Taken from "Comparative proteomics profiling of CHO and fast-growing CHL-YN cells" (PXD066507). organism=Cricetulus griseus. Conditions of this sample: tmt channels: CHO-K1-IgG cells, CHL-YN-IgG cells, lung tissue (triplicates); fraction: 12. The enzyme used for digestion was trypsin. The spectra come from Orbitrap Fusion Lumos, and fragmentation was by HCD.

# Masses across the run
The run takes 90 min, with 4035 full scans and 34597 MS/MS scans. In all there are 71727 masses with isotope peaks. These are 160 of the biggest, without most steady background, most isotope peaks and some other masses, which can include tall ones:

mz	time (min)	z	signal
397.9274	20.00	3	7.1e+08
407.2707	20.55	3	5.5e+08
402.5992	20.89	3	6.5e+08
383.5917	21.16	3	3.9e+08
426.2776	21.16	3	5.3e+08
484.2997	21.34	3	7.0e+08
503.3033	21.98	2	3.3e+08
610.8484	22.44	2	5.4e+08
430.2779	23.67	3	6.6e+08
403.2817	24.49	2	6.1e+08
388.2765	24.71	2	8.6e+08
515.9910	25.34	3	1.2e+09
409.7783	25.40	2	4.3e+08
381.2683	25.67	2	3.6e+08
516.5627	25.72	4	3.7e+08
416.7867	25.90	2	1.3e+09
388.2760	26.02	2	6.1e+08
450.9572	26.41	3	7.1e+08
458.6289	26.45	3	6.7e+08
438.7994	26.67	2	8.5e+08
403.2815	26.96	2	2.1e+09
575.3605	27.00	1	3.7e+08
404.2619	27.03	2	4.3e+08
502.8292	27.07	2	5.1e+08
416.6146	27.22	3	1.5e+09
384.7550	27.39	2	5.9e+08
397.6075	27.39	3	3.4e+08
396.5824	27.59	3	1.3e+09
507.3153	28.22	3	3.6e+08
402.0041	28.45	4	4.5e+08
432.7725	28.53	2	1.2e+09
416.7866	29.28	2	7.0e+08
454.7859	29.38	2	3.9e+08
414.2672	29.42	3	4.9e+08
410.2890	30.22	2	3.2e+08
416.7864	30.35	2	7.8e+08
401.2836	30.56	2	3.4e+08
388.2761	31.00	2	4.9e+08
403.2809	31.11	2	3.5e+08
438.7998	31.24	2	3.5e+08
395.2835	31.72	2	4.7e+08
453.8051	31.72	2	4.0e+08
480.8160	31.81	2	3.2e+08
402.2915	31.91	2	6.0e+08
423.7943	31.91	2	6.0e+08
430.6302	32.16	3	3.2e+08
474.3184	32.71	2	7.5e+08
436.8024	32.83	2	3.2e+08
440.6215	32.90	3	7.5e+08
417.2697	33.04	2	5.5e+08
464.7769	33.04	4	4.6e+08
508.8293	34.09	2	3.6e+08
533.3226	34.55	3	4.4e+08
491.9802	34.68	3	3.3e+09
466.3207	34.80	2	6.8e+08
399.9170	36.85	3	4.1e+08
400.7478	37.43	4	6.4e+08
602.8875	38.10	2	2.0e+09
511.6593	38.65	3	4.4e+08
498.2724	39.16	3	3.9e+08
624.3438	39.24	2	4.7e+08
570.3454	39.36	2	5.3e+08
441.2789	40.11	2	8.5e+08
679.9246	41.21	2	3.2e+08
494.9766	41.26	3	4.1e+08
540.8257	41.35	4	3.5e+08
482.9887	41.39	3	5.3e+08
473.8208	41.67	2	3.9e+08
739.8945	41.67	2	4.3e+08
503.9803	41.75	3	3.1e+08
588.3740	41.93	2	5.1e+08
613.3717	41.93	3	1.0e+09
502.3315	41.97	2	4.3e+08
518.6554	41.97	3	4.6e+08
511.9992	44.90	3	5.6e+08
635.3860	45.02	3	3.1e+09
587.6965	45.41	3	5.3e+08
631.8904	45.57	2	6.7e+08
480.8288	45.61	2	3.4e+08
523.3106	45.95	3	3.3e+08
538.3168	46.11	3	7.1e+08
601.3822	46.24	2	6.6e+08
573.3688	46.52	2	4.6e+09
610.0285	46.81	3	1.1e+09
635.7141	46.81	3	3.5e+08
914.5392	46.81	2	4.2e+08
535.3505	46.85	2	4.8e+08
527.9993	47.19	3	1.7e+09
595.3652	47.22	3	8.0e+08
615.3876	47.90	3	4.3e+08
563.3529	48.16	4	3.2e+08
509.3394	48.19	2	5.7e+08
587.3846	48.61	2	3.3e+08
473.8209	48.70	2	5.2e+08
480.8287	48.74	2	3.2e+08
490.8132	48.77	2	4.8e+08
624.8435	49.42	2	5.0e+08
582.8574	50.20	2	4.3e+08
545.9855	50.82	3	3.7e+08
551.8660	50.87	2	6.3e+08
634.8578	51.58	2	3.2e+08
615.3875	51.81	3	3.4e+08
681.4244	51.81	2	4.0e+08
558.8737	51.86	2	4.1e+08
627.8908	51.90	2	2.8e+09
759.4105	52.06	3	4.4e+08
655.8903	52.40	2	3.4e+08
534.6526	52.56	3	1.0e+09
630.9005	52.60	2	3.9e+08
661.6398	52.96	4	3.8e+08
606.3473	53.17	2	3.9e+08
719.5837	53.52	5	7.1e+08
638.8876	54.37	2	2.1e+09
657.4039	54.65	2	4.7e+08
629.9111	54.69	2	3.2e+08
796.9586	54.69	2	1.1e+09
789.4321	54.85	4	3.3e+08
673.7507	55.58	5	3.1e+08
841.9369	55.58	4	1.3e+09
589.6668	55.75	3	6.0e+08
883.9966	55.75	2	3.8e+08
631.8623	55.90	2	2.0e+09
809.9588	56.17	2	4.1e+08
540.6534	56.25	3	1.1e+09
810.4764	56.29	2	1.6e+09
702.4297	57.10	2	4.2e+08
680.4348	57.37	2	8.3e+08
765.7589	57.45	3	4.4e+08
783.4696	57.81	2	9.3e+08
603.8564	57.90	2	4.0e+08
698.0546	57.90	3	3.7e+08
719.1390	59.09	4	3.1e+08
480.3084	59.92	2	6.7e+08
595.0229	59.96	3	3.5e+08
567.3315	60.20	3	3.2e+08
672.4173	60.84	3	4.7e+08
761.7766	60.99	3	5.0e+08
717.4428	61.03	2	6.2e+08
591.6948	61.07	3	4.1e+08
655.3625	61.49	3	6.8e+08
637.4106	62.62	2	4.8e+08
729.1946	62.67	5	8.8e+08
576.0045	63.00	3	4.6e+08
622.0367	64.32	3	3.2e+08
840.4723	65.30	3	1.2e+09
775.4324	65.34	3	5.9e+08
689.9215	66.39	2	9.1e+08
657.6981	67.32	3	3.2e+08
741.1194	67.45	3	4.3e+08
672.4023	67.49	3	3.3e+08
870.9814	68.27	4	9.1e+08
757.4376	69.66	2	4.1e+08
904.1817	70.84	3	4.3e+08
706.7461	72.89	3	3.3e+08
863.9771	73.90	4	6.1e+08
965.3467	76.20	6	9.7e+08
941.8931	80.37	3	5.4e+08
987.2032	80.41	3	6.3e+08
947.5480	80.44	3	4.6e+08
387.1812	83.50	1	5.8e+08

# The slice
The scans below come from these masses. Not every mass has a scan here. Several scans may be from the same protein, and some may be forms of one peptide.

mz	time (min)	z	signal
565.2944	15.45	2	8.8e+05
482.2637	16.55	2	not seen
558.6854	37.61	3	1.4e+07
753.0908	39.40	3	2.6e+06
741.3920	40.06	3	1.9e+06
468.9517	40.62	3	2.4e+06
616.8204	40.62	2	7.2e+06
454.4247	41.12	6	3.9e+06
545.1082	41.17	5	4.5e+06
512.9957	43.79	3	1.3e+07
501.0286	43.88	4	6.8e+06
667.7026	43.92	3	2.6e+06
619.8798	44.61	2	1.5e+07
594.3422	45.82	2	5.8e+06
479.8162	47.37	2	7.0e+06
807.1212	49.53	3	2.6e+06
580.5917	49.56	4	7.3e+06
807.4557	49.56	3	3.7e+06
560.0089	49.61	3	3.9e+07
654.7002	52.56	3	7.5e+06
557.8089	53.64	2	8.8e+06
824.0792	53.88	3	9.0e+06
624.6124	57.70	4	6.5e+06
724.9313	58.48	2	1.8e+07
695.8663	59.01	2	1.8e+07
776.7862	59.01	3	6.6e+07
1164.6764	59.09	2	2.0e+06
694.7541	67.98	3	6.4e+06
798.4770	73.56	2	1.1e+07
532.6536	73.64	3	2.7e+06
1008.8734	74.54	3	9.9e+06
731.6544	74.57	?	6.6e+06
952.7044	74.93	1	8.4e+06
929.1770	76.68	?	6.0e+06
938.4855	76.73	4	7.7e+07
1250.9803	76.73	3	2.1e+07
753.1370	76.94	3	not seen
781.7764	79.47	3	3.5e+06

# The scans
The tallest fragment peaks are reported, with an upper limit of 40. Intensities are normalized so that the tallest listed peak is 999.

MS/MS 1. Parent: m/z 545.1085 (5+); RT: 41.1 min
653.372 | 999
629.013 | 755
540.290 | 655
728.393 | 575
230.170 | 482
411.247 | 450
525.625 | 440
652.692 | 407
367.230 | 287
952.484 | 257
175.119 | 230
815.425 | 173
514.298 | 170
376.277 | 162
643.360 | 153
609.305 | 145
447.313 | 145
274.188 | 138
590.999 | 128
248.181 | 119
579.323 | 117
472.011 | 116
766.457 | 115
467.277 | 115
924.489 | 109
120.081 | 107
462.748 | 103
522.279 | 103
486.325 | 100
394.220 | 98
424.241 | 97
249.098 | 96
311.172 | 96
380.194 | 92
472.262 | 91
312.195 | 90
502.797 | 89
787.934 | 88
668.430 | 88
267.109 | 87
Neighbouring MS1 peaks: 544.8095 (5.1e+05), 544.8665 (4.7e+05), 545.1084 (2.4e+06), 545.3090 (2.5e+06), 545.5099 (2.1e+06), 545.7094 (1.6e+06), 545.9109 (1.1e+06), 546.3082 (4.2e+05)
Interpretation: (tmt)-HFVDSHHQK(tmt)PVNAIIEHVR
Confidence: 99%
Peak identities: 120.08: imm F; 175.12: y1; 230.17: intact tag; 249.10: int. EH-H2O; 267.11: int. EH; 274.19: y2; 311.17: int. PVN; 367.23: b1; 380.19: int. IEH; 394.22: y3-NH3; 411.25: y3; 486.33: int. QK(tmt); 514.30: b2; 522.28: y4-H2O; 525.63: b9^3; 540.29: y4; 591.00: b11^3; 609.31: b8^2; 629.01: b12^3; 652.69: b13^3; 653.37: y5; 668.43: int. K(tmt)PVN; 728.39: b4; 766.46: y6; 787.93: b9^2; 815.43: b5; 924.49: a6; 952.48: b6

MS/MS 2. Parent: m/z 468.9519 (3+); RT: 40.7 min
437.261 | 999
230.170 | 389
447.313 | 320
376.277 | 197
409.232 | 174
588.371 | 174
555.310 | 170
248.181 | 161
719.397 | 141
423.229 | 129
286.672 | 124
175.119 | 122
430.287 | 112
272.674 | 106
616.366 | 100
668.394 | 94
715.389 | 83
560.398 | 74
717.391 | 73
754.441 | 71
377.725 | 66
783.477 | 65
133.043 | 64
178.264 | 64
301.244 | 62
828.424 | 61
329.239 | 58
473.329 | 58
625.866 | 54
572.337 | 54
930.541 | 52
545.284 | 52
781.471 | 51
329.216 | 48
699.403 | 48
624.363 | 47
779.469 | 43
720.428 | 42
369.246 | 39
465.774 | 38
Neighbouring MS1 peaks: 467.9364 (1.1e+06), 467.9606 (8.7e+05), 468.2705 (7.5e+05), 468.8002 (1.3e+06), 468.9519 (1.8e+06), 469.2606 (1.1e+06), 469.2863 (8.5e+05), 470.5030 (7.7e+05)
Interpretation: (tmt)-RGELC(cam)IAK(tmt)
Confidence: 99%
Peak identities: 133.04: imm C(cam); 230.17: intact tag; 286.67: b3^2; 376.28: y1; 423.23: b5^2; 430.29: y2-NH3; 447.31: y2; 555.31: b3-NH3; 560.40: y3; 572.34: b3; 668.39: b4-NH3; 720.43: y4; 828.42: b5-NH3

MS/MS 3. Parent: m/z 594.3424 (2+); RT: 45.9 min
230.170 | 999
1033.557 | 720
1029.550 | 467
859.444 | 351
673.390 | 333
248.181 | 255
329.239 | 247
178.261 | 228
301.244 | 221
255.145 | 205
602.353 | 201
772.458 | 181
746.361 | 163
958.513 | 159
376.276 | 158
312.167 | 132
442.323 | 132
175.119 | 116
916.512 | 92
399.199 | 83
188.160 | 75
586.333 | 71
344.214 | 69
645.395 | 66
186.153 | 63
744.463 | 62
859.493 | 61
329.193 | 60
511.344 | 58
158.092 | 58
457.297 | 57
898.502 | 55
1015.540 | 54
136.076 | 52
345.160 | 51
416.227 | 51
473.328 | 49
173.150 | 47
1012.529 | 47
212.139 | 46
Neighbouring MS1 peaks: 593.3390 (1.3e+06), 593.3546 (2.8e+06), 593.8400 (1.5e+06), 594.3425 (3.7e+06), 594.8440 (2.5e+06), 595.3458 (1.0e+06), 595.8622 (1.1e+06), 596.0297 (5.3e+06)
Interpretation: (tmt)-VLC(cam)AVSGPR
Confidence: 99%
Peak identities: 158.09: y1-NH3; 175.12: y1; 230.17: intact tag; 255.15: y2-NH3; 301.24: a1; 312.17: y3-NH3; 329.19: y3; 329.24: b1; 345.16: int. LC(cam)A; 399.20: y4-NH3; 416.23: y4; 442.32: b2; 586.33: y6; 602.35: b3; 645.40: a4; 673.39: b4; 744.46: a5; 746.36: y7; 772.46: b5; 859.44: y8; 859.49: b6; 898.50: b7-H2O; 916.51: b7

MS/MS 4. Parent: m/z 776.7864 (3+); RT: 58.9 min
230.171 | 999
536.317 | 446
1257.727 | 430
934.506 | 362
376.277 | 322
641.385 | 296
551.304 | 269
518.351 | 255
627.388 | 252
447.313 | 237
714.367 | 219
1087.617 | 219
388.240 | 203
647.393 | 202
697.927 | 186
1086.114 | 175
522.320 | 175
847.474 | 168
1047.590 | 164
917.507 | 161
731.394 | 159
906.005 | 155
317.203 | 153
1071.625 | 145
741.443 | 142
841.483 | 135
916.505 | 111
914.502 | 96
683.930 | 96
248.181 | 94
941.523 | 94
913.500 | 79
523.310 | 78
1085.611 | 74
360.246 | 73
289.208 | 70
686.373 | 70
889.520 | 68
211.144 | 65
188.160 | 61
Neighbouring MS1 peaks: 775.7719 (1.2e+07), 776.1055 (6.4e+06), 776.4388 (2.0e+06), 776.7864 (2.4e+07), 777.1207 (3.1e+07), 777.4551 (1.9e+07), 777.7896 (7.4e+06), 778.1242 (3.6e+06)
Interpretation: (tmt)-SAYYK(tmt)PLLSAEEAAK(tmt)
Confidence: 99%
Peak identities: 211.14: int. PL; 230.17: intact tag; 289.21: a1; 317.20: b1; 360.25: a2; 376.28: y1; 388.24: b2; 447.31: y2; 518.35: y3; 523.31: a3; 536.32: b5^2; 551.30: b3; 641.39: b7^2; 647.39: y4; 686.37: a4; 697.93: b8^2; 714.37: b4; 741.44: b9^2; 841.48: b11^2; 847.47: y6; 889.52: y12^2; 906.01: b12^2; 934.51: y7; 941.52: b13^2; 1047.59: y8; 1071.63: b5; 1257.73: y10

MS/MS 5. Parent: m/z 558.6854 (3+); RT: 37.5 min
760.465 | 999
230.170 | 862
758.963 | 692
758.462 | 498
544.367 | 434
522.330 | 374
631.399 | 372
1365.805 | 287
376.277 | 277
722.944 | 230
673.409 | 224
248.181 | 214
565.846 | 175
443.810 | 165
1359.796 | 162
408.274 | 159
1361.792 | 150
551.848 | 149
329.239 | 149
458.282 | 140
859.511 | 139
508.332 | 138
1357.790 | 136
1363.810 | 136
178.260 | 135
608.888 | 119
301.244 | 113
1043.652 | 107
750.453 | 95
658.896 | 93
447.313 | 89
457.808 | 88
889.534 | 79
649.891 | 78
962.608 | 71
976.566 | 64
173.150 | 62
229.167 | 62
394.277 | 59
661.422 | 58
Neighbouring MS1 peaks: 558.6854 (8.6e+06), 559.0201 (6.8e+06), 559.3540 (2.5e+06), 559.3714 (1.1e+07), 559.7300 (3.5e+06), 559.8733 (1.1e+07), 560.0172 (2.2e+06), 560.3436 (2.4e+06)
Interpretation: (tmt)-VEK(tmt)VESPAK(tmt)
Confidence: 99%
Peak identities: 230.17: intact tag; 301.24: a1; 329.24: b1; 376.28: y1; 408.27: b3^2; 447.31: y2; 457.81: b4^2; 458.28: b2; 522.33: b5^2; 544.37: y3; 565.85: b6^2; 608.89: y7^2; 631.40: y4; 649.89: b8^2; 673.41: y8^2; 859.51: y6; 1043.65: b5

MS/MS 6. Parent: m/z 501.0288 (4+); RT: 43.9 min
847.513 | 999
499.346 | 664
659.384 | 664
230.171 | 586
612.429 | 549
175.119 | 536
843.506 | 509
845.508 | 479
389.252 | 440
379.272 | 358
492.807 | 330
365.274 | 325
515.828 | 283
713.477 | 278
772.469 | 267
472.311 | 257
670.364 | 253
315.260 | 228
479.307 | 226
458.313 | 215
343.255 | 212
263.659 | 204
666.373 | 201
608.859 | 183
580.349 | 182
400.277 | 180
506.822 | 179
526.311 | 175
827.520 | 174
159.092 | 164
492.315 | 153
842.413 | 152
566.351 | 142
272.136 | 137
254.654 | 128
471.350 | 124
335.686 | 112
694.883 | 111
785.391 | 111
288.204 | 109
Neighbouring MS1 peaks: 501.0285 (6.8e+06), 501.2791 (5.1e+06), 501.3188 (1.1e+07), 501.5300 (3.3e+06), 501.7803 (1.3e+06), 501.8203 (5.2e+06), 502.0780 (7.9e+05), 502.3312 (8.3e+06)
Interpretation: (tmt)-K(tmt)GIWSEGN(deam)GSHTIR
Confidence: 99%
Peak identities: 159.09: imm W; 175.12: y1; 230.17: intact tag; 254.65: y4-H2O^2; 263.66: y4^2; 288.20: y2; 335.69: y6^2; 379.27: b3^2; 389.25: y3; 472.31: b4^2; 506.82: b5-H2O^2; 515.83: b5^2; 526.31: y4; 580.35: b6^2; 608.86: b7^2; 666.37: b8^2; 670.36: y6; 694.88: b9^2; 785.39: y7; 842.41: y8

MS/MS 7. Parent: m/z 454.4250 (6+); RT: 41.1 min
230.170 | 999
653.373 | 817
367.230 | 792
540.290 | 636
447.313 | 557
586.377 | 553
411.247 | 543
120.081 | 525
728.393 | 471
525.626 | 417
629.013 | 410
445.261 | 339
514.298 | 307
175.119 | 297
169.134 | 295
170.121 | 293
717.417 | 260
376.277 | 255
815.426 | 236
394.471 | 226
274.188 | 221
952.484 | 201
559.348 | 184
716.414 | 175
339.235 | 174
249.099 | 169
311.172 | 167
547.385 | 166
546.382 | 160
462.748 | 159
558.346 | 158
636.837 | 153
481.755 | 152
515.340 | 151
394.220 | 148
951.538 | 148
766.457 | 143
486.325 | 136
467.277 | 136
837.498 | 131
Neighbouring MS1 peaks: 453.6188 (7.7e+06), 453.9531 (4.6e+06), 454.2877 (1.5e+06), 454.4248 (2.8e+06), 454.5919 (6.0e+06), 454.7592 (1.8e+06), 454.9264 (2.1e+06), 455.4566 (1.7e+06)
The same neutral mass as scan 1, in a different charge state and at about the same time. Shared peaks include that scan's b9^3, b12^3, y1, y2, y3, y4, y5 and y6.
Interpretation: (tmt)-HFVDSHHQK(tmt)PVNAIIEHVR
Confidence: 99%
Peak identities: 120.08: imm F; 175.12: y1; 230.17: intact tag; 274.19: y2; 311.17: int. PVN; 339.24: a1; 367.23: b1; 394.22: y3-NH3; 411.25: y3; 486.33: int. QK(tmt); 514.30: b2; 525.63: b9^3; 540.29: y4; 629.01: b12^3; 653.37: y5; 728.39: b4; 766.46: y6; 815.43: b5; 837.50: y7; 951.54: y8; 952.48: b6
Probable co-eluting peptide: (tmt)-GSAITGPVAK(tmt)/3 at m/z 453.62, with 376.28: y1; 445.26: b3; 447.31: y2; 546.38: y3; 558.35: b4; 716.41: b6

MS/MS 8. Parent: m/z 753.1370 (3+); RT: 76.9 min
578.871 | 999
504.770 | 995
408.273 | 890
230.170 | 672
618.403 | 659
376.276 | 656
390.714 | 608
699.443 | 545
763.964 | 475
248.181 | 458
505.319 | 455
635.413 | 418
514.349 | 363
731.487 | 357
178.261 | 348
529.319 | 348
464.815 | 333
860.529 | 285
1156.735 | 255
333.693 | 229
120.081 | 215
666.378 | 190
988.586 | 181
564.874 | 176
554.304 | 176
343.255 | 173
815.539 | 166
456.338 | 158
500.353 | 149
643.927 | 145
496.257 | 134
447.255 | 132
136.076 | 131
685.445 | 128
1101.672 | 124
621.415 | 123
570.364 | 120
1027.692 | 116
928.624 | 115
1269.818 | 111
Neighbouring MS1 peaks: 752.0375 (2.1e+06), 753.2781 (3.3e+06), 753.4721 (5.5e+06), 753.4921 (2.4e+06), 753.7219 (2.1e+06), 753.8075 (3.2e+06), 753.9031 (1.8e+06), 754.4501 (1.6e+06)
Interpretation: (tmt)-LK(tmt)DLVELQEILEK(tmt)
Confidence: 99%
Peak identities: 230.17: intact tag; 343.26: b1; 376.28: y1; 408.27: b3^2; 464.82: b4^2; 505.32: y2; 514.35: b5^2; 578.87: b6^2; 618.40: y3; 635.41: b7^2; 685.45: int. K(tmt)DLV; 699.44: b8^2; 731.49: y4; 763.96: b9^2; 815.54: b3; 860.53: y5; 928.62: b4; 988.59: y6; 1027.69: b5; 1101.67: y7; 1156.74: b6; 1269.82: b7

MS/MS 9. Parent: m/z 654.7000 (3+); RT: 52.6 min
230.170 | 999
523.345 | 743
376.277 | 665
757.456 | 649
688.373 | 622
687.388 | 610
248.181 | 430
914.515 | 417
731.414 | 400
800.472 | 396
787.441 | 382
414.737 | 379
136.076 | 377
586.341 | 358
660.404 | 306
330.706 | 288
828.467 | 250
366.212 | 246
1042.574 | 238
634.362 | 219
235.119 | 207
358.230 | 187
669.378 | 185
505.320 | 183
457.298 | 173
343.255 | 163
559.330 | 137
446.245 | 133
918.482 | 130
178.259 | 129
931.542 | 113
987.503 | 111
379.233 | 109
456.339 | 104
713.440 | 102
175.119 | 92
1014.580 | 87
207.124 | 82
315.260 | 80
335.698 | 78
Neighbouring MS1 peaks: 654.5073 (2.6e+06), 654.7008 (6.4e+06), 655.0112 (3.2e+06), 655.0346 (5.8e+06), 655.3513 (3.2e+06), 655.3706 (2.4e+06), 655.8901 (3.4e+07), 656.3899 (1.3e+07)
Interpretation: (tmt)-QVETLNQYPHFK(tmt)
Confidence: 99%
Peak identities: 136.08: imm Y; 207.12: int. PH-CO; 230.17: intact tag; 235.12: int. PH; 330.71: y3^2; 358.23: b1; 376.28: y1; 379.23: y4^2; 457.30: b2; 523.35: y2; 586.34: b3; 660.40: y3; 669.38: b4-H2O; 687.39: b4; 757.46: y4; 800.47: b5; 914.52: b6; 1014.58: a7; 1042.57: b7

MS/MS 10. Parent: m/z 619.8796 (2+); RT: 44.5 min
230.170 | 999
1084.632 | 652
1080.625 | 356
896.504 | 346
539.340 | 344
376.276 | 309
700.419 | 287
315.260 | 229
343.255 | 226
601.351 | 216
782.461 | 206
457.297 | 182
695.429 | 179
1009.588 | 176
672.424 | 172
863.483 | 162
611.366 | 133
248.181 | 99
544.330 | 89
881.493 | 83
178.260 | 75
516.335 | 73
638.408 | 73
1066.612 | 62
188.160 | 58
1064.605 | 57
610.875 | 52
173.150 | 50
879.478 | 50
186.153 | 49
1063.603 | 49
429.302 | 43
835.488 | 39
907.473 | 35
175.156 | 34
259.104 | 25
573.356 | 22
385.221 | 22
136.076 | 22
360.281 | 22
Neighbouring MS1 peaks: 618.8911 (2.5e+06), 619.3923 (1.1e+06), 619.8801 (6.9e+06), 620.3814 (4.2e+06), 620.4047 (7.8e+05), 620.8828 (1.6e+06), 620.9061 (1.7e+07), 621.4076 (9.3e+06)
Interpretation: (tmt)-LNSGVYK(tmt)
Confidence: 99%
Peak identities: 136.08: imm Y; 230.17: intact tag; 259.10: int. NSG; 315.26: a1; 343.26: b1; 376.28: y1; 429.30: a2; 457.30: b2; 516.34: a3; 539.34: y2; 544.33: b3; 573.36: a4; 601.35: b4; 610.88: prec-H2O^2; 611.37: prec-NH3^2; 638.41: y3; 672.42: a5; 695.43: y4; 700.42: b5; 782.46: y5; 835.49: a6; 863.48: b6; 879.48: y6-NH3; 896.50: y6

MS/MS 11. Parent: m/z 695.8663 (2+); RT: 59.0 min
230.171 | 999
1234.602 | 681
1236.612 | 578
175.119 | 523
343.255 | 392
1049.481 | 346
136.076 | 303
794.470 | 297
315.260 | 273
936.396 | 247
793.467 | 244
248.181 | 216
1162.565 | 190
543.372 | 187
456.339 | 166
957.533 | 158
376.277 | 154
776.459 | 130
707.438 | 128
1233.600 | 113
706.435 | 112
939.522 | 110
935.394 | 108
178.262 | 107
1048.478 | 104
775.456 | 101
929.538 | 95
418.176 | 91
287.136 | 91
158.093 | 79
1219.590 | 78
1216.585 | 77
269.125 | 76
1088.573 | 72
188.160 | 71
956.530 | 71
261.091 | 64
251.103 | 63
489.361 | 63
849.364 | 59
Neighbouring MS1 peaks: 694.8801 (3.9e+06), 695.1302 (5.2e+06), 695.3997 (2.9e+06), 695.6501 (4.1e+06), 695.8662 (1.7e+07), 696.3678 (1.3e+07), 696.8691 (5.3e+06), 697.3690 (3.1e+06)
Interpretation: (tmt)-LISYSYMER
Confidence: 99%
Peak identities: 136.08: imm Y; 158.09: y1-NH3; 175.12: y1; 230.17: intact tag; 287.14: y2-NH3; 315.26: a1; 343.26: b1; 418.18: y3-NH3; 456.34: b2; 543.37: b3; 706.44: b4; 775.46: b5-H2O; 793.47: b5; 935.39: y7; 956.53: b6; 1048.48: y8

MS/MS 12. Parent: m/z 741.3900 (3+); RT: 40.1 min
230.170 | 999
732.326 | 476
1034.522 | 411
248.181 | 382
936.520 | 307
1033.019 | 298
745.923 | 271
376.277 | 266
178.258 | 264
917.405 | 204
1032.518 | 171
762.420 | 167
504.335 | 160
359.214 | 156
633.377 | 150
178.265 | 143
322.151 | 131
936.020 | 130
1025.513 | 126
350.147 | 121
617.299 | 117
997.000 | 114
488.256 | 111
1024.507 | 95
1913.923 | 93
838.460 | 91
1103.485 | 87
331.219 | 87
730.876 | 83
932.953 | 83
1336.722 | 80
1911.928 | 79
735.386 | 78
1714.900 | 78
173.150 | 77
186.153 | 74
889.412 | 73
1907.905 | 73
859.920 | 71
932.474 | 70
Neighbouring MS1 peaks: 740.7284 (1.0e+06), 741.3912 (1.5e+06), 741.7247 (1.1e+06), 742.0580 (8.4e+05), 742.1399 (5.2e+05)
Interpretation: (tmt)-EEEDGQWK(tmt)EEQK(tmt)
Confidence: 99%
Peak identities: 230.17: intact tag; 331.22: a1; 359.21: b1; 376.28: y1; 488.26: b2; 504.34: y2; 617.30: b3; 633.38: y3; 730.88: b8^2; 732.33: b4; 735.39: prec-H2O^3; 745.92: y8^2; 762.42: y4; 859.92: b10^2; 889.41: a6; 917.41: b6; 932.47: y11^2; 1103.49: b7

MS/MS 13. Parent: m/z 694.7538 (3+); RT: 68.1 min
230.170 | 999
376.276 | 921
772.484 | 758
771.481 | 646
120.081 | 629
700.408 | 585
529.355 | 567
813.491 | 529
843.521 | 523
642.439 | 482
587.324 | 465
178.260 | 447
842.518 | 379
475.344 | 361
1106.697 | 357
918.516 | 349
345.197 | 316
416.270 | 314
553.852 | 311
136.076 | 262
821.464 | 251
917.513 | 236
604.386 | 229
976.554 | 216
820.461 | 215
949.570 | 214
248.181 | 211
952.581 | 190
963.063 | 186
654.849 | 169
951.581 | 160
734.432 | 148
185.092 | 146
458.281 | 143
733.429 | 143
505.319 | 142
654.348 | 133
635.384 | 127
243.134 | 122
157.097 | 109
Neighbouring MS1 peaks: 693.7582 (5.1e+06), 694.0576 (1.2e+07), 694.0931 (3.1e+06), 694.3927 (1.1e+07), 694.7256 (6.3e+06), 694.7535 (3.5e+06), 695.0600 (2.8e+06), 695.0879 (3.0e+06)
Interpretation: (tmt)-DIELLYPFK(tmt)EK(tmt)
Confidence: 99%
Peak identities: 120.08: imm F; 136.08: imm Y; 230.17: intact tag; 345.20: b1; 376.28: y1; 458.28: b2; 505.32: y2; 553.85: y5^2; 587.32: b3; 635.38: y6^2; 700.41: b4; 813.49: b5; 976.55: b6; 1106.70: y5

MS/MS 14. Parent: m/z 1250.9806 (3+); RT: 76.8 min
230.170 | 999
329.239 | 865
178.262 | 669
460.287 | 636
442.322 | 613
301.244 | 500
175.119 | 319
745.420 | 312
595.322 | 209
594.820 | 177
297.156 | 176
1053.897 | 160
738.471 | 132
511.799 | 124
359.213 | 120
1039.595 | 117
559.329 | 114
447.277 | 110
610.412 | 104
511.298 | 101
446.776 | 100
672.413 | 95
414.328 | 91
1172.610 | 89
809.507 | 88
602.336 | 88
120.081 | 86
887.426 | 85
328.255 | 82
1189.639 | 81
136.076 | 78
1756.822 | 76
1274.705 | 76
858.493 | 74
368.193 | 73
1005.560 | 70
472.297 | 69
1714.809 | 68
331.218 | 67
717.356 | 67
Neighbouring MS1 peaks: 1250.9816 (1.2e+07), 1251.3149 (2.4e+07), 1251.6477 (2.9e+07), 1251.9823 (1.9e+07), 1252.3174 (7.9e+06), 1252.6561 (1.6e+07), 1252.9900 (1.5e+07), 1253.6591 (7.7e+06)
Interpretation: (tmt)-VLPAQATEYAFAFIQVPQDEDARTDAVDSVVR
Confidence: 90%
Peak identities: 120.08: imm F; 136.08: imm Y; 175.12: y1; 230.17: intact tag; 297.16: int. PAQ; 301.24: a1; 329.24: b1; 368.19: int. PAQA; 414.33: a2; 442.32: b2; 460.29: y4; 594.82: y11^2; 595.32: y11^2 isotope; 610.41: b4; 738.47: b5; 745.42: y7; 809.51: b6; 1039.60: b8

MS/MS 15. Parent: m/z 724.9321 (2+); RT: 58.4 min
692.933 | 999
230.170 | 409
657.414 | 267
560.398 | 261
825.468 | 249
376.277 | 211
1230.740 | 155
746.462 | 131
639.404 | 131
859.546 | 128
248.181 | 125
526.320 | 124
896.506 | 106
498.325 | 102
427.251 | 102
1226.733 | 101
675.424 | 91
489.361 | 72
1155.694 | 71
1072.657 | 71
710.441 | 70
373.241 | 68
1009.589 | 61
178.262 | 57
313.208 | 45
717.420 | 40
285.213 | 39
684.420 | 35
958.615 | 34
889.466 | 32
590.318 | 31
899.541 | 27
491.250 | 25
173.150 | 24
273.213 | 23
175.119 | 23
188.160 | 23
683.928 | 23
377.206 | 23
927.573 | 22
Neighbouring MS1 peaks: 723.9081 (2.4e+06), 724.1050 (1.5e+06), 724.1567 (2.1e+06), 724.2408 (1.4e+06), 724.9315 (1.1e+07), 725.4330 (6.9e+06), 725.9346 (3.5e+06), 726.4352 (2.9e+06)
Interpretation: (tmt)-M(ox)NVLADALK(tmt)
Confidence: 99%
Peak identities: 230.17: intact tag; 376.28: y1; 377.21: b1; 427.25: b2-CH4SO; 489.36: y2; 491.25: b2; 526.32: b3-CH4SO; 560.40: y3; 590.32: b3; 639.40: b4-CH4SO; 657.41: y4-H2O; 675.42: y4; 692.93: prec-CH4SO^2; 710.44: b5-CH4SO; 746.46: y5; 825.47: b6-CH4SO; 859.55: y6; 889.47: b6; 896.51: b7-CH4SO; 958.62: y7; 1009.59: b8-CH4SO; 1072.66: y8

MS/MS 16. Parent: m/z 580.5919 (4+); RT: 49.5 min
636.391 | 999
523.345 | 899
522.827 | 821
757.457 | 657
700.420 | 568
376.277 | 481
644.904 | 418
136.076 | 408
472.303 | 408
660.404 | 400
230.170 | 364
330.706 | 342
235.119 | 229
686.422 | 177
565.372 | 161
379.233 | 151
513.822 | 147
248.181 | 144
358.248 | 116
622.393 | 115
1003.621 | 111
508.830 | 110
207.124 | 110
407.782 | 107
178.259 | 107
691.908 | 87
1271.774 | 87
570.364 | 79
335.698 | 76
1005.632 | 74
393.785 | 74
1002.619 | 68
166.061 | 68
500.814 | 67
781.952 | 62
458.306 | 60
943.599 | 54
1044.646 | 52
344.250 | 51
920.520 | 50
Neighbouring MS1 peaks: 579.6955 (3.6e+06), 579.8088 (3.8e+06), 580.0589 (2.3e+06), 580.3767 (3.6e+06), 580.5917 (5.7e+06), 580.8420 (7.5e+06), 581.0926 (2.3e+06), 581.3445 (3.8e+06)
Compared with scan 9, this peptide measures about 357.26 Da heavier. Shared peaks include that scan's y1, y2, y3, y3^2, y4 and y4^2. Shifted by that mass: that scan's b3 to 943.60 (b4 here), b4 to 1044.65 (b5 here), b6 to 1271.77 (b7 here).
Interpretation: (tmt)-K(tmt)QVETLNQYPHFK(tmt)
Confidence: 99%
Peak identities: 136.08: imm Y; 207.12: int. PH-CO; 230.17: intact tag; 235.12: int. PH; 330.71: y3^2; 358.25: b2^2; 376.28: y1; 379.23: y4^2; 407.78: b3^2; 472.30: b4^2; 513.82: b5-H2O^2; 522.83: b5^2; 523.35: y2; 570.36: b6-H2O^2; 636.39: b7^2; 660.40: y3; 691.91: b8-NH3^2; 700.42: b8^2; 757.46: y4; 781.95: b9^2; 920.52: y5; 943.60: b4; 1044.65: b5; 1271.77: b7

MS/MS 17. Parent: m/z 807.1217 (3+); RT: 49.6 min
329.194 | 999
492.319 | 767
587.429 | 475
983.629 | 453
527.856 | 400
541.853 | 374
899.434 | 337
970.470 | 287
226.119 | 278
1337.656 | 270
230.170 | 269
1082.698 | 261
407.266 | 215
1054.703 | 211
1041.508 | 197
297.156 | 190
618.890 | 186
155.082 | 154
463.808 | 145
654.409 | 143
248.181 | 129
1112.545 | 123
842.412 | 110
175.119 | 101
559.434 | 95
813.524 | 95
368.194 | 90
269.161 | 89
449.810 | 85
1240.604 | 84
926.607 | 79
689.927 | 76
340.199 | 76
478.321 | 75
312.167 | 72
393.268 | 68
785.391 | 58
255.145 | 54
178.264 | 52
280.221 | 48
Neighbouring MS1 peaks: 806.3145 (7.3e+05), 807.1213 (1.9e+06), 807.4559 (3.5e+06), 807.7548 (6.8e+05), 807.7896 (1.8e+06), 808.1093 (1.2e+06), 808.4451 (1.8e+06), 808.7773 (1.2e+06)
Interpretation: (tmt)-K(tmt)PELGVPGAAAAGGGGGGLDGPR
Confidence: 99%
Peak identities: 155.08: int. PG; 175.12: y1; 226.12: int. PGA; 230.17: intact tag; 255.15: y2-NH3; 297.16: int. PGAA; 312.17: y3-NH3; 329.19: y3; 368.19: int. PGAAA; 407.27: b3^2; 463.81: b4^2; 492.32: b5^2; 541.85: b6^2; 559.43: a1; 587.43: b1; 618.89: b8^2; 654.41: b9^2; 689.93: b10^2; 785.39: y9; 813.52: b3; 842.41: y10; 899.43: y11; 926.61: b4; 970.47: y12; 983.63: b5; 1041.51: y13; 1054.70: a6; 1082.70: b6; 1112.55: y14; 1240.60: y16; 1337.66: y17

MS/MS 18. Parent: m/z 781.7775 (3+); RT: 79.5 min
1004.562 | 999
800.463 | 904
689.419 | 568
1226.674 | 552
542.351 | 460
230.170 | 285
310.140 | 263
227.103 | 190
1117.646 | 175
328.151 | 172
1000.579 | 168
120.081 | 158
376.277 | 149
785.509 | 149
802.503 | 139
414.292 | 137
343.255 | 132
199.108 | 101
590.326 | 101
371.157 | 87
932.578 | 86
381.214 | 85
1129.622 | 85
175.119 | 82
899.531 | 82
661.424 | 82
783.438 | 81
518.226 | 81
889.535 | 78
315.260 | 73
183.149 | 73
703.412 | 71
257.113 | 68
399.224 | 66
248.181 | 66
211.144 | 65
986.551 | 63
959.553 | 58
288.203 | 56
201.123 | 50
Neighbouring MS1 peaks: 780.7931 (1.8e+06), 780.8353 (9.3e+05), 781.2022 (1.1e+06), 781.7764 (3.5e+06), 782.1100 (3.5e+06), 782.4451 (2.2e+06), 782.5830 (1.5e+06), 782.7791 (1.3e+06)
Interpretation: (tmt)-IAQFLSDIPETVPLSTINR
Confidence: 99%
Peak identities: 120.08: imm F; 175.12: y1; 183.15: int. IP-CO; 199.11: int. PE-CO; 201.12: int. LS; 211.14: int. IP; 227.10: int. PE; 230.17: intact tag; 310.14: int. PET-H2O; 315.26: a1; 328.15: int. PET; 343.26: b1; 399.22: int. PLST; 414.29: b2; 542.35: b3; 590.33: y5; 661.42: a4; 689.42: b4; 703.41: y6; 783.44: y7-NH3; 800.46: y7; 802.50: b5; 889.54: b6; 899.53: y8; 986.55: b7-H2O; 1000.58: y9; 1004.56: b7; 1117.65: b8; 1129.62: y10; 1226.67: y11

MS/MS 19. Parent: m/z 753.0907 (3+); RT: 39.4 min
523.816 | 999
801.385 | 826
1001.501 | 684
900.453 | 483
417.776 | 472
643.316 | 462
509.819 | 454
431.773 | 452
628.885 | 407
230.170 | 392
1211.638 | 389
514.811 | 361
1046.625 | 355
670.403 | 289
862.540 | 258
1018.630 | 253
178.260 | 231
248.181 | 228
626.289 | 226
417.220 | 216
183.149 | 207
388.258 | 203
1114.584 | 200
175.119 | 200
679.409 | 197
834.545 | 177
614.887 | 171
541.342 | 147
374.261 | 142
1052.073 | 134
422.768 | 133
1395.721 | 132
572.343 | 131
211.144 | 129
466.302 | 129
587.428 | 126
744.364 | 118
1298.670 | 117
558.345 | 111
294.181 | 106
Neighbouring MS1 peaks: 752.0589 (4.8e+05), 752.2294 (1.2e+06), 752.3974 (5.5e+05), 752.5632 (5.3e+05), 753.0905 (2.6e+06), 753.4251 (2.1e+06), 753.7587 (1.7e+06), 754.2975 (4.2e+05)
Interpretation: (tmt)-K(tmt)TSSPSPLTVGTPENQR
Confidence: 99%
Peak identities: 175.12: y1; 183.15: int. PL-CO; 211.14: int. PL; 230.17: intact tag; 388.26: b3^2; 417.22: y3; 422.77: b4-H2O^2; 431.77: b4^2; 514.81: b6-H2O^2; 523.82: b6^2; 572.34: b7^2; 587.43: b1; 626.29: y5-NH3; 628.89: b8^2; 643.32: y5; 670.40: b9-H2O^2; 679.41: b9^2; 744.36: y6; 801.39: y7; 834.55: a4; 862.54: b4; 900.45: y8; 1001.50: y9; 1018.63: a6; 1046.63: b6; 1114.58: y10; 1211.64: y11; 1298.67: y12; 1395.72: y13

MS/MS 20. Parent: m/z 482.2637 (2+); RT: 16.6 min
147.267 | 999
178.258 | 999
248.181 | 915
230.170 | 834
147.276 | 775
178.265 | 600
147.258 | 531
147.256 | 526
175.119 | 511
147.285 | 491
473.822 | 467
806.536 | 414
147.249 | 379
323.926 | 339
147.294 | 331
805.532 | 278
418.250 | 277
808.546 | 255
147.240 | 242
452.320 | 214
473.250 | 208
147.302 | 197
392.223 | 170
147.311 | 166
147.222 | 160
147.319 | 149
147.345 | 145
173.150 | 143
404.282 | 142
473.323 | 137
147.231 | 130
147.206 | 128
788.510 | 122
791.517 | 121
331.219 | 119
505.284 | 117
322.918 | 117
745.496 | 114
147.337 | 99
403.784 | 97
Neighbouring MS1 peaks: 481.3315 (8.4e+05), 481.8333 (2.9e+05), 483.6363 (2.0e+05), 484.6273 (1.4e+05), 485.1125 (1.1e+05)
Interpretation: not identified

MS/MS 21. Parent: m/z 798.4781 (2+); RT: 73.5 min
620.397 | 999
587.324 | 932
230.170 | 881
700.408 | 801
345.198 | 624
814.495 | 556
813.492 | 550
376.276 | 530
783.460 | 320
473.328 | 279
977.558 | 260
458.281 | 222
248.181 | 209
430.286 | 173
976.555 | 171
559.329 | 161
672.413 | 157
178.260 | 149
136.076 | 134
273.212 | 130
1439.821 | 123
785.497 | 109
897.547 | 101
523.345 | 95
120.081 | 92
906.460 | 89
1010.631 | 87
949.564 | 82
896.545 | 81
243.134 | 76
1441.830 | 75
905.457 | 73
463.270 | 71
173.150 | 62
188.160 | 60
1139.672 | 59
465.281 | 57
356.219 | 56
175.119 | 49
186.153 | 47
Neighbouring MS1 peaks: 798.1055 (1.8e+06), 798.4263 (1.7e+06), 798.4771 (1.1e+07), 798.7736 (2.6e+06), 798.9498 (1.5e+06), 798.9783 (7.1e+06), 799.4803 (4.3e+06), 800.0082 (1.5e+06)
Compared with scan 13, this peptide measures about 486.30 Da lighter. The peaks in common include scan 13's b1, b2, b3, b4, b5, b6 and y1. Shifted by that mass: that scan's y5 to 620.40 (y3 here).
Interpretation: (tmt)-DIELLYPFK(tmt)
Confidence: 99%
Peak identities: 120.08: imm F; 136.08: imm Y; 230.17: intact tag; 243.13: int. IE; 345.20: b1; 356.22: int. IEL; 376.28: y1; 430.29: a2; 458.28: b2; 523.35: y2; 559.33: a3; 587.32: b3; 620.40: y3; 672.41: a4; 700.41: b4; 783.46: y4; 785.50: a5; 813.49: b5; 814.50: b5 isotope; 896.55: y5; 976.56: b6

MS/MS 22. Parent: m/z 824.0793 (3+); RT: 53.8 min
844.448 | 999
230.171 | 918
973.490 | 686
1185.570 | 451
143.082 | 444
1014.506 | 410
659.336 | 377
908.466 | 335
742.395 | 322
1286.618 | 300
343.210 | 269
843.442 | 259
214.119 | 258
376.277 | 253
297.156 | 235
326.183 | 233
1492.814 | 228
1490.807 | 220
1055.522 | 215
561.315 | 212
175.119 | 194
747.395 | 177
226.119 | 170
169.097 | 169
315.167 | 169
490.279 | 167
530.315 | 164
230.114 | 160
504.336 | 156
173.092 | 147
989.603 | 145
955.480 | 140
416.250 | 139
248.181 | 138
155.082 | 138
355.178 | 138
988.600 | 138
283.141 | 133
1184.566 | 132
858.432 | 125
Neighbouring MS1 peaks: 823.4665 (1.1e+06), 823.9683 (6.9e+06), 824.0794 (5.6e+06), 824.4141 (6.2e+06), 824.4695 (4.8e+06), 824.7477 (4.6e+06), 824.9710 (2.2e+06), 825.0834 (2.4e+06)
Interpretation: AAATQPDGK(tmt)DTPDEPWAFPAR
Confidence: 99%
Peak identities: 143.08: b2; 155.08: int. AT-H2O; 169.10: int. PA; 173.09: int. AT; 175.12: y1; 214.12: b3; 226.12: int. QP; 230.11: int. TQ; 230.17: intact tag; 297.16: b4-H2O; 315.17: b4; 326.18: y3-NH3; 343.21: y3; 355.18: int. PWA; 490.28: y4; 530.32: int. DGK(tmt); 561.32: y5; 742.40: int. PDGK(tmt)D; 747.40: y6; 843.44: int. PDGK(tmt)DT; 844.45: y7; 908.47: y14^2; 955.48: y8-H2O; 973.49: y8; 1014.51: y16^2; 1185.57: y10; 1286.62: y11

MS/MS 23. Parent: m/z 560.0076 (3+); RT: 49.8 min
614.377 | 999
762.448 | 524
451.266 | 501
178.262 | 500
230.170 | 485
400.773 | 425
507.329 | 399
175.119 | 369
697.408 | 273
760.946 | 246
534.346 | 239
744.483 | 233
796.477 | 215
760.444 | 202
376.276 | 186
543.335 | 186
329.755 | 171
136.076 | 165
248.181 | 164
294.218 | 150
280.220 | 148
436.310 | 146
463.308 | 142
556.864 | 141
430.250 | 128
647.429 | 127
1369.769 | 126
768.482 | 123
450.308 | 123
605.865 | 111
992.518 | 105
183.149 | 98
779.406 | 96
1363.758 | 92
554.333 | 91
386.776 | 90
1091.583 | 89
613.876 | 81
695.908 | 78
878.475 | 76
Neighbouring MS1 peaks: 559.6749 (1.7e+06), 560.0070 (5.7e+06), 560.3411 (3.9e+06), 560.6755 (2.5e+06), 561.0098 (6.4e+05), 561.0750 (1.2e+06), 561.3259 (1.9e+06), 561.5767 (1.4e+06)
Interpretation: (tmt)-K(tmt)VNVNVDYIR
Confidence: 99%
Peak identities: 136.08: imm Y; 175.12: y1; 230.17: intact tag; 294.22: b1^2; 400.77: b3^2; 450.31: b4^2; 451.27: y3; 507.33: b5^2; 554.33: prec-NH3^3; 556.86: b6^2; 605.87: b7-NH3^2; 614.38: b7^2; 695.91: b8^2; 779.41: y6; 878.48: y7; 992.52: y8; 1091.58: y9
Probable co-eluting peptide: (tmt)-AELPGVHPLASK(tmt)/3 at m/z 559.67, with 376.28: y1; 430.25: b2; 463.31: y2; 534.35: y3; 543.34: b3; 647.43: y4; 697.41: b5; 744.48: y5; 796.48: b6

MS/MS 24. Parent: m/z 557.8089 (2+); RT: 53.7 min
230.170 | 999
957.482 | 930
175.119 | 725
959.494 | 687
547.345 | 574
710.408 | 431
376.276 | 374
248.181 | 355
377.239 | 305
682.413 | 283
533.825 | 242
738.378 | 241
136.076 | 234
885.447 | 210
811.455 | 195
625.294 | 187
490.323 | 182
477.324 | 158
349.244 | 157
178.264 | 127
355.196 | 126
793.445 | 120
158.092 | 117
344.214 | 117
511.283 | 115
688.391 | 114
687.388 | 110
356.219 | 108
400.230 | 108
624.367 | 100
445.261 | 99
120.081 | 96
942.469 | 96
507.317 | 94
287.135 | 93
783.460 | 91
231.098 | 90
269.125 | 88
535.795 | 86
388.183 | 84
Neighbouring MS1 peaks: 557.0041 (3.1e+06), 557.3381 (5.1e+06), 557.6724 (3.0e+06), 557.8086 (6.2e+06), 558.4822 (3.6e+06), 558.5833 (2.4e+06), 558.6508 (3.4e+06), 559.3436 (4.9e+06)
Interpretation: (tmt)-FLGYTER
Confidence: 99%
Peak identities: 120.08: imm F; 136.08: imm Y; 158.09: y1-NH3; 175.12: y1; 230.17: intact tag; 287.14: y2-NH3; 349.24: a1; 377.24: b1; 388.18: y3-NH3; 490.32: b2; 547.35: b3; 625.29: y5; 682.41: a4; 710.41: b4; 738.38: y6; 783.46: a5; 793.45: b5-H2O; 811.46: b5

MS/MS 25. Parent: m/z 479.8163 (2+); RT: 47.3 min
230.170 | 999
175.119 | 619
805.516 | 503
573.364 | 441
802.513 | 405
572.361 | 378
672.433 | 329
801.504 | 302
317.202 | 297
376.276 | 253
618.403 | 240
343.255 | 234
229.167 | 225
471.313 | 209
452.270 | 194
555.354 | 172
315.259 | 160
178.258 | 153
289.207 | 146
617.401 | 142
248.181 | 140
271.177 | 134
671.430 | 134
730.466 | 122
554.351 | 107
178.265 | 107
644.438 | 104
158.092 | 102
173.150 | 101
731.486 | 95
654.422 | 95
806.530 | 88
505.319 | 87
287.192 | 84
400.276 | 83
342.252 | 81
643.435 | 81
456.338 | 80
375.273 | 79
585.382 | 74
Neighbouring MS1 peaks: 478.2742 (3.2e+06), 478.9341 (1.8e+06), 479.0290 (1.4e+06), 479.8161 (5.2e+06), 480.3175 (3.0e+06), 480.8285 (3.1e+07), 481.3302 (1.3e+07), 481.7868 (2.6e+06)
Interpretation: (tmt)-GLATVIR
Confidence: 99%
Peak identities: 158.09: y1-NH3; 175.12: y1; 230.17: intact tag; 271.18: y2-NH3; 287.19: b1; 400.28: b2; 471.31: b3; 554.35: b4-H2O; 572.36: b4; 643.44: a5; 671.43: b5

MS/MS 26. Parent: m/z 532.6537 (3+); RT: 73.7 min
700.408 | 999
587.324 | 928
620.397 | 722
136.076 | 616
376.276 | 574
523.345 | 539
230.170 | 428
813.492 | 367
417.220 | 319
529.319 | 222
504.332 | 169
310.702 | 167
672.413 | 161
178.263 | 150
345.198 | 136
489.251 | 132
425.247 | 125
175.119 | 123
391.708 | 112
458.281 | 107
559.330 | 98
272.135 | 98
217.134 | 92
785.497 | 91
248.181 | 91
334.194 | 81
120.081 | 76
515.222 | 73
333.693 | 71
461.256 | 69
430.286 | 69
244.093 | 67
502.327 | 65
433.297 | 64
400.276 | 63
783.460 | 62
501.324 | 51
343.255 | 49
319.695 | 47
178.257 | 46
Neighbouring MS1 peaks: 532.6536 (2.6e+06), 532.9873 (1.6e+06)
The same neutral mass as scan 21, at another charge and at about the same time. The peaks in common include that scan's b2, b3, b4, b5, y1, y2, y3 and y4.
Interpretation: (tmt)-DIELLYPFK(tmt)
Confidence: 99%
Peak identities: 120.08: imm F; 136.08: imm Y; 230.17: intact tag; 310.70: y3^2; 345.20: b1; 376.28: y1; 430.29: a2; 458.28: b2; 523.35: y2; 559.33: a3; 587.32: b3; 620.40: y3; 672.41: a4; 700.41: b4; 783.46: y4; 785.50: a5; 813.49: b5

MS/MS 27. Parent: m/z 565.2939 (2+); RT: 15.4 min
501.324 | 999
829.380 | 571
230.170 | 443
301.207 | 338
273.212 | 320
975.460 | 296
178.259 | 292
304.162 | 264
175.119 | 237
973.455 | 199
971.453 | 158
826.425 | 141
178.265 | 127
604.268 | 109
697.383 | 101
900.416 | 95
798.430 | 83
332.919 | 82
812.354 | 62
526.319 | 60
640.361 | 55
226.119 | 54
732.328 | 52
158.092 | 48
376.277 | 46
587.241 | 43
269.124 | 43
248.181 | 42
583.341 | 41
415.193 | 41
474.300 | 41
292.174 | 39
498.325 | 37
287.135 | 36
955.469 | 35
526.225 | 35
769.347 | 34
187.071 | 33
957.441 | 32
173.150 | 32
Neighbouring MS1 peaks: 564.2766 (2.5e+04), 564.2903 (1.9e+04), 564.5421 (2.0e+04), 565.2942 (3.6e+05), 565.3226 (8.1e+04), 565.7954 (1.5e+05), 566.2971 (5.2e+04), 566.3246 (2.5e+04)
Interpretation: (tmt)-APQGGGEER
Confidence: 99%
Peak identities: 158.09: y1-NH3; 175.12: y1; 187.07: int. GE; 226.12: int. PQ; 230.17: intact tag; 273.21: a1; 287.14: y2-NH3; 301.21: b1; 304.16: y2; 415.19: y8^2; 498.33: a3; 526.23: int. PQGGGE; 526.32: b3; 583.34: b4; 587.24: y6-NH3; 604.27: y6; 640.36: b5; 697.38: b6; 732.33: y7; 798.43: a7; 812.35: y8-NH3; 826.43: b7; 829.38: y8; 955.47: b8

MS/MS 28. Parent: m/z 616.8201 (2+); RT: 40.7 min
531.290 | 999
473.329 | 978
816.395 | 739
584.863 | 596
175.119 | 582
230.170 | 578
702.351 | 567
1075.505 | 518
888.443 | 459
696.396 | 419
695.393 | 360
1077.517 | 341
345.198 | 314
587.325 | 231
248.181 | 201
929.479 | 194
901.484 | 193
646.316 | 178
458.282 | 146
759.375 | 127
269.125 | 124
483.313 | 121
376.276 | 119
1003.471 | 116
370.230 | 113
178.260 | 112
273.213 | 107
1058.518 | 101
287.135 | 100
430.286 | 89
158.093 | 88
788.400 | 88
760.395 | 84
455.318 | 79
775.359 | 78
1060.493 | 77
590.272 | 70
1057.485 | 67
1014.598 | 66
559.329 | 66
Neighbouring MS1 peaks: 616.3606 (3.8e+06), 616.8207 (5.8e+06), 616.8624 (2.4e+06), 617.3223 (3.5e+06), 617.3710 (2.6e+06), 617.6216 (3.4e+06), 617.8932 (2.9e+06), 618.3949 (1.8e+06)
Interpretation: (tmt)-DLEDGGLER
Confidence: 99%
Peak identities: 158.09: y1-NH3; 175.12: y1; 230.17: intact tag; 287.14: y2-NH3; 345.20: b1; 430.29: a2; 458.28: b2; 531.29: y5; 559.33: a3; 587.33: b3; 646.32: y6; 702.35: b4; 759.38: b5; 775.36: y7; 788.40: a6; 816.40: b6; 888.44: y8; 901.48: a7; 929.48: b7; 1058.52: b8

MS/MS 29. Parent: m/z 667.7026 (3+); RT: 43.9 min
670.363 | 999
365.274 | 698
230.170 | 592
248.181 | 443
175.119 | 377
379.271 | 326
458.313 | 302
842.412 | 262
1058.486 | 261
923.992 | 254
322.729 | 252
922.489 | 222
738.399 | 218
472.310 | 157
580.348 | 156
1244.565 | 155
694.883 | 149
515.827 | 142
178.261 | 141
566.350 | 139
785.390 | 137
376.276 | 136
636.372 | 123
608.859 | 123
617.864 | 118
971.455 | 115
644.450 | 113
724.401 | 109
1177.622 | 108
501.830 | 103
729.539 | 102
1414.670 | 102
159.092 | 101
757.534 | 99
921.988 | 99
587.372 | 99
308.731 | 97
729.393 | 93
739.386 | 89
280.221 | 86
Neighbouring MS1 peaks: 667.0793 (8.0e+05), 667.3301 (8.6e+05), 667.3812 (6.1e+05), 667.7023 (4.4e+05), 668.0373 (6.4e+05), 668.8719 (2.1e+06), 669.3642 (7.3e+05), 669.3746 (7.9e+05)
The same neutral mass as scan 6, in a different charge state and at about the same time. Shared peaks include scan 6's b5^2, b6^2, b7^2, b9^2, y1, y6, y7 and y8.
Interpretation: (tmt)-K(tmt)GIWSEGN(deam)GSHTIR
Confidence: 99%
Peak identities: 159.09: imm W; 175.12: y1; 230.17: intact tag; 322.73: b2^2; 379.27: b3^2; 472.31: b4^2; 515.83: b5^2; 580.35: b6^2; 608.86: b7^2; 644.45: b2; 670.36: y6; 694.88: b9^2; 729.39: b10-H2O^2; 729.54: a3; 738.40: b10^2; 757.53: b3; 785.39: y7; 842.41: y8; 971.46: y9; 1058.49: y10; 1244.57: y11; 1414.67: y13

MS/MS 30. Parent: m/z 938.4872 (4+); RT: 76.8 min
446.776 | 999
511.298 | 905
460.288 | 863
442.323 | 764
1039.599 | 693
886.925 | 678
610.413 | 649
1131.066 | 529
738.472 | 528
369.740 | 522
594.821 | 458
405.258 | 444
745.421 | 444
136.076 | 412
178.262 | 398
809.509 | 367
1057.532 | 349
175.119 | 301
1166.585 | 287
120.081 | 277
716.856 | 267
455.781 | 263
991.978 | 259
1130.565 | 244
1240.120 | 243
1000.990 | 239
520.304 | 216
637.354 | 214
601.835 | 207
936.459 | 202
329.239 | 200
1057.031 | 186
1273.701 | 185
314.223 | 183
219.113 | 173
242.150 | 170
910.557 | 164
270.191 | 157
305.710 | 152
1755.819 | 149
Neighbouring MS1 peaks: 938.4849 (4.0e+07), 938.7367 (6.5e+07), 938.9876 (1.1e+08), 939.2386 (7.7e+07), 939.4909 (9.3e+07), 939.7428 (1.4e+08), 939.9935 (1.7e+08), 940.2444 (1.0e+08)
The same neutral mass as scan 14, at another charge and at about the same time. The peaks in common include that scan's b4, b5, b6, b8, y1, y4, y7 and y11^2.
Interpretation: (tmt)-VLPAQATEYAFAFIQVPQDEDARTDAVDSVVR
Confidence: 99%
Peak identities: 120.08: imm F; 136.08: imm Y; 175.12: y1; 219.11: int. AF; 242.15: int. IQ; 329.24: b1; 442.32: b2; 460.29: y4; 594.82: y11^2; 610.41: b4; 716.86: y13^2; 738.47: b5; 745.42: y7; 809.51: b6; 886.93: y16^2; 910.56: b7; 936.46: y17^2; 991.98: y18-NH3^2; 1039.60: b8; 1057.03: y19^2; 1057.53: y19^2 isotope; 1130.57: y20^2; 1131.07: y20^2 isotope; 1273.70: b10; 1755.82: y16-NH3

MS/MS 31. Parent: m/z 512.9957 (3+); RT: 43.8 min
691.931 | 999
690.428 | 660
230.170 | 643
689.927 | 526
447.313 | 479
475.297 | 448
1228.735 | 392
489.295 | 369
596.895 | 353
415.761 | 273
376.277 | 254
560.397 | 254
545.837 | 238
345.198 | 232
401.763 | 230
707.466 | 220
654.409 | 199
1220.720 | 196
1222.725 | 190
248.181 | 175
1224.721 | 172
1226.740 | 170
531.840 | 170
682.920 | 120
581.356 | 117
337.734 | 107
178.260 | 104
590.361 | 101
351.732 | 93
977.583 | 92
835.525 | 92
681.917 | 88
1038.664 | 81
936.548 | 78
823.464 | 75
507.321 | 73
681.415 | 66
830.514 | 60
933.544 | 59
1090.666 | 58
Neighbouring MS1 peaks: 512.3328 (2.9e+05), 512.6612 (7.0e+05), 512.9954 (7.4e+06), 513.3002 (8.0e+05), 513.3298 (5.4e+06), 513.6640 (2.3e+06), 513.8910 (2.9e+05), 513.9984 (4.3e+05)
Interpretation: (tmt)-DK(tmt)QFIAK(tmt)
Confidence: 99%
Peak identities: 230.17: intact tag; 345.20: b1; 351.73: b2^2; 376.28: y1; 415.76: b3^2; 447.31: y2; 489.30: b4^2; 507.32: prec-NH3^3; 545.84: b5^2; 560.40: y3; 581.36: b6^2; 596.90: y6^2; 707.47: y4; 830.51: b3; 835.53: y5; 977.58: b4; 1090.67: b5

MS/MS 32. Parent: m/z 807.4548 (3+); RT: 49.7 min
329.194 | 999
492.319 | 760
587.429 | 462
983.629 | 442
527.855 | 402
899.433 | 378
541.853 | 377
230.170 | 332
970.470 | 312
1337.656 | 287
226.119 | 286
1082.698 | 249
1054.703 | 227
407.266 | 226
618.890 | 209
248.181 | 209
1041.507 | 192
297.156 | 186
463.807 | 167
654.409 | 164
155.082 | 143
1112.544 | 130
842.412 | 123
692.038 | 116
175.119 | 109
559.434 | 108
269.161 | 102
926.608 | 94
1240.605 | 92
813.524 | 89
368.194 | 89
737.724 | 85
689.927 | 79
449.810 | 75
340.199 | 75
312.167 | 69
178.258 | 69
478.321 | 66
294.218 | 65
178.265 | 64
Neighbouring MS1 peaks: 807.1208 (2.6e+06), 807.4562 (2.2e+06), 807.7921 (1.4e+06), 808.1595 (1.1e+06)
Interpretation: (tmt)-K(tmt)PELGVPGAAAAGGGGGGLDGPR as its M+1 isotope
Confidence: 99%
Peak identities: 155.08: int. PG; 175.12: y1; 226.12: int. PGA; 230.17: intact tag; 294.22: b1^2; 297.16: int. PGAA; 312.17: y3-NH3; 329.19: y3; 368.19: int. PGAAA; 407.27: b3^2; 463.81: b4^2; 492.32: b5^2; 541.85: b6^2; 559.43: a1; 587.43: b1; 618.89: b8^2; 654.41: b9^2; 689.93: b10^2; 813.52: b3; 842.41: y10; 899.43: y11; 926.61: b4; 970.47: y12; 983.63: b5; 1041.51: y13; 1054.70: a6; 1082.70: b6; 1112.54: y14; 1240.61: y16; 1337.66: y17

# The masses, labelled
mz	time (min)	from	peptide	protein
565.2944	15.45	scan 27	(tmt)-APQGGGEER	Exosc6
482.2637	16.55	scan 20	unlabelled	-
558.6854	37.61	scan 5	(tmt)-VEK(tmt)VESPAK(tmt)	Snd1
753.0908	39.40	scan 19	(tmt)-K(tmt)TSSPSPLTVGTPENQR	5'-(N(7)-methylguanosine 5'-triphospho)-[mRNA] hydrolase (A0A8C2MZY5)
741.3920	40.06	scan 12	(tmt)-EEEDGQWK(tmt)EEQK(tmt)	Sec13
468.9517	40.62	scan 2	(tmt)-RGELC(cam)IAK(tmt)	Snd1
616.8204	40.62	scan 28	(tmt)-DLEDGGLER	Epoxide hydrolase (A0A8C2QP60)
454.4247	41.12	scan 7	(tmt)-HFVDSHHQK(tmt)PVNAIIEHVR	Snd1
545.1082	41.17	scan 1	(tmt)-HFVDSHHQK(tmt)PVNAIIEHVR	Snd1
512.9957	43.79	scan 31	(tmt)-DK(tmt)QFIAK(tmt)	Snd1
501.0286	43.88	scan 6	(tmt)-K(tmt)GIWSEGN(deam)GSHTIR	Snd1
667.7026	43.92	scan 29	(tmt)-K(tmt)GIWSEGN(deam)GSHTIR	Snd1
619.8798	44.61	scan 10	(tmt)-LNSGVYK(tmt)	Snd1
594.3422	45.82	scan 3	(tmt)-VLC(cam)AVSGPR	Exosc6
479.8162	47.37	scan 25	(tmt)-GLATVIR	Snd1
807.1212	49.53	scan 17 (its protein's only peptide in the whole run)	(tmt)-K(tmt)PELGVPGAAAAGGGGGGLDGPR	PAN3 (rests on one peptide)
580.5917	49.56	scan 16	(tmt)-K(tmt)QVETLNQYPHFK(tmt)	Epoxide hydrolase (A0A8C2QP60)
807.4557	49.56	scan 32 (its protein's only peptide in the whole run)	(tmt)-K(tmt)PELGVPGAAAAGGGGGGLDGPR as its M+1 isotope	PAN3 (rests on one peptide)
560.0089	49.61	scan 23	(tmt)-K(tmt)VNVNVDYIR	Snd1
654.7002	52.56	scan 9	(tmt)-QVETLNQYPHFK(tmt)	Epoxide hydrolase (A0A8C2QP60)
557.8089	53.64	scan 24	(tmt)-FLGYTER	Epoxide hydrolase (A0A8C2QP60)
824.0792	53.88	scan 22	AAATQPDGK(tmt)DTPDEPWAFPAR	Snd1
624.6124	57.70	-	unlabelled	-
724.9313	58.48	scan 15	(tmt)-M(ox)NVLADALK(tmt)	Small ribosomal subunit protein uS8 (G3IKE2)
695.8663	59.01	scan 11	(tmt)-LISYSYMER	Epoxide hydrolase (A0A8C2QP60)
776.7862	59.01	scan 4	(tmt)-SAYYK(tmt)PLLSAEEAAK(tmt)	Snd1
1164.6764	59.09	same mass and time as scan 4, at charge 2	(tmt)-SAYYK(tmt)PLLSAEEAAK(tmt)	Snd1
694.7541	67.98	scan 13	(tmt)-DIELLYPFK(tmt)EK(tmt)	Epoxide hydrolase (A0A8C2QP60)
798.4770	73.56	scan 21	(tmt)-DIELLYPFK(tmt)	Epoxide hydrolase (A0A8C2QP60)
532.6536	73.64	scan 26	(tmt)-DIELLYPFK(tmt)	Epoxide hydrolase (A0A8C2QP60)
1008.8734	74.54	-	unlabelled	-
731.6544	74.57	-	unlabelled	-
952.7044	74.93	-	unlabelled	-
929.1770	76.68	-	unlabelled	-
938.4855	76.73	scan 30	(tmt)-VLPAQATEYAFAFIQVPQDEDARTDAVDSVVR	Snd1
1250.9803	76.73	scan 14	(tmt)-VLPAQATEYAFAFIQVPQDEDARTDAVDSVVR	Snd1
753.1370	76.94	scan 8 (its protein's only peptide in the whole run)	(tmt)-LK(tmt)DLVELQEILEK(tmt)	Fancd2 (rests on one peptide)
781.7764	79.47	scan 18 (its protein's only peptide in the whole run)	(tmt)-IAQFLSDIPETVPLSTINR	3-ketoacyl-CoA thiolase B, peroxisomal (G3HQV4) (rests on one peptide)

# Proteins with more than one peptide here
- Scans 1, 2, 4, 5, 6, 7, 10, 14, 22, 23, 25, 29, 30 and 31: 11 peptides of Staphylococcal nuclease domain-containing protein (Snd1, A0A9J7JA06). These scans cover residues 63-83, 161-174, 185-203, 340-346, 360-366, 414-423, 458-464, 637-651, 732-739, 761-769 and 799-830 of its 921 residues.
- Scans 3 and 27: 2 peptides of Exosome complex component MTR3 (Exosc6, A0A8C2LEA3). These scans cover residues 62-70 and 112-120 of its 272 residues.
- Scans 9, 11, 13, 16, 21, 24, 26 and 28: 7 peptides of Epoxide hydrolase (LOC100758590, A0A8C2QP60). These scans cover residues 105-117, 271-288, 339-347 and 420-428 of its 455 residues.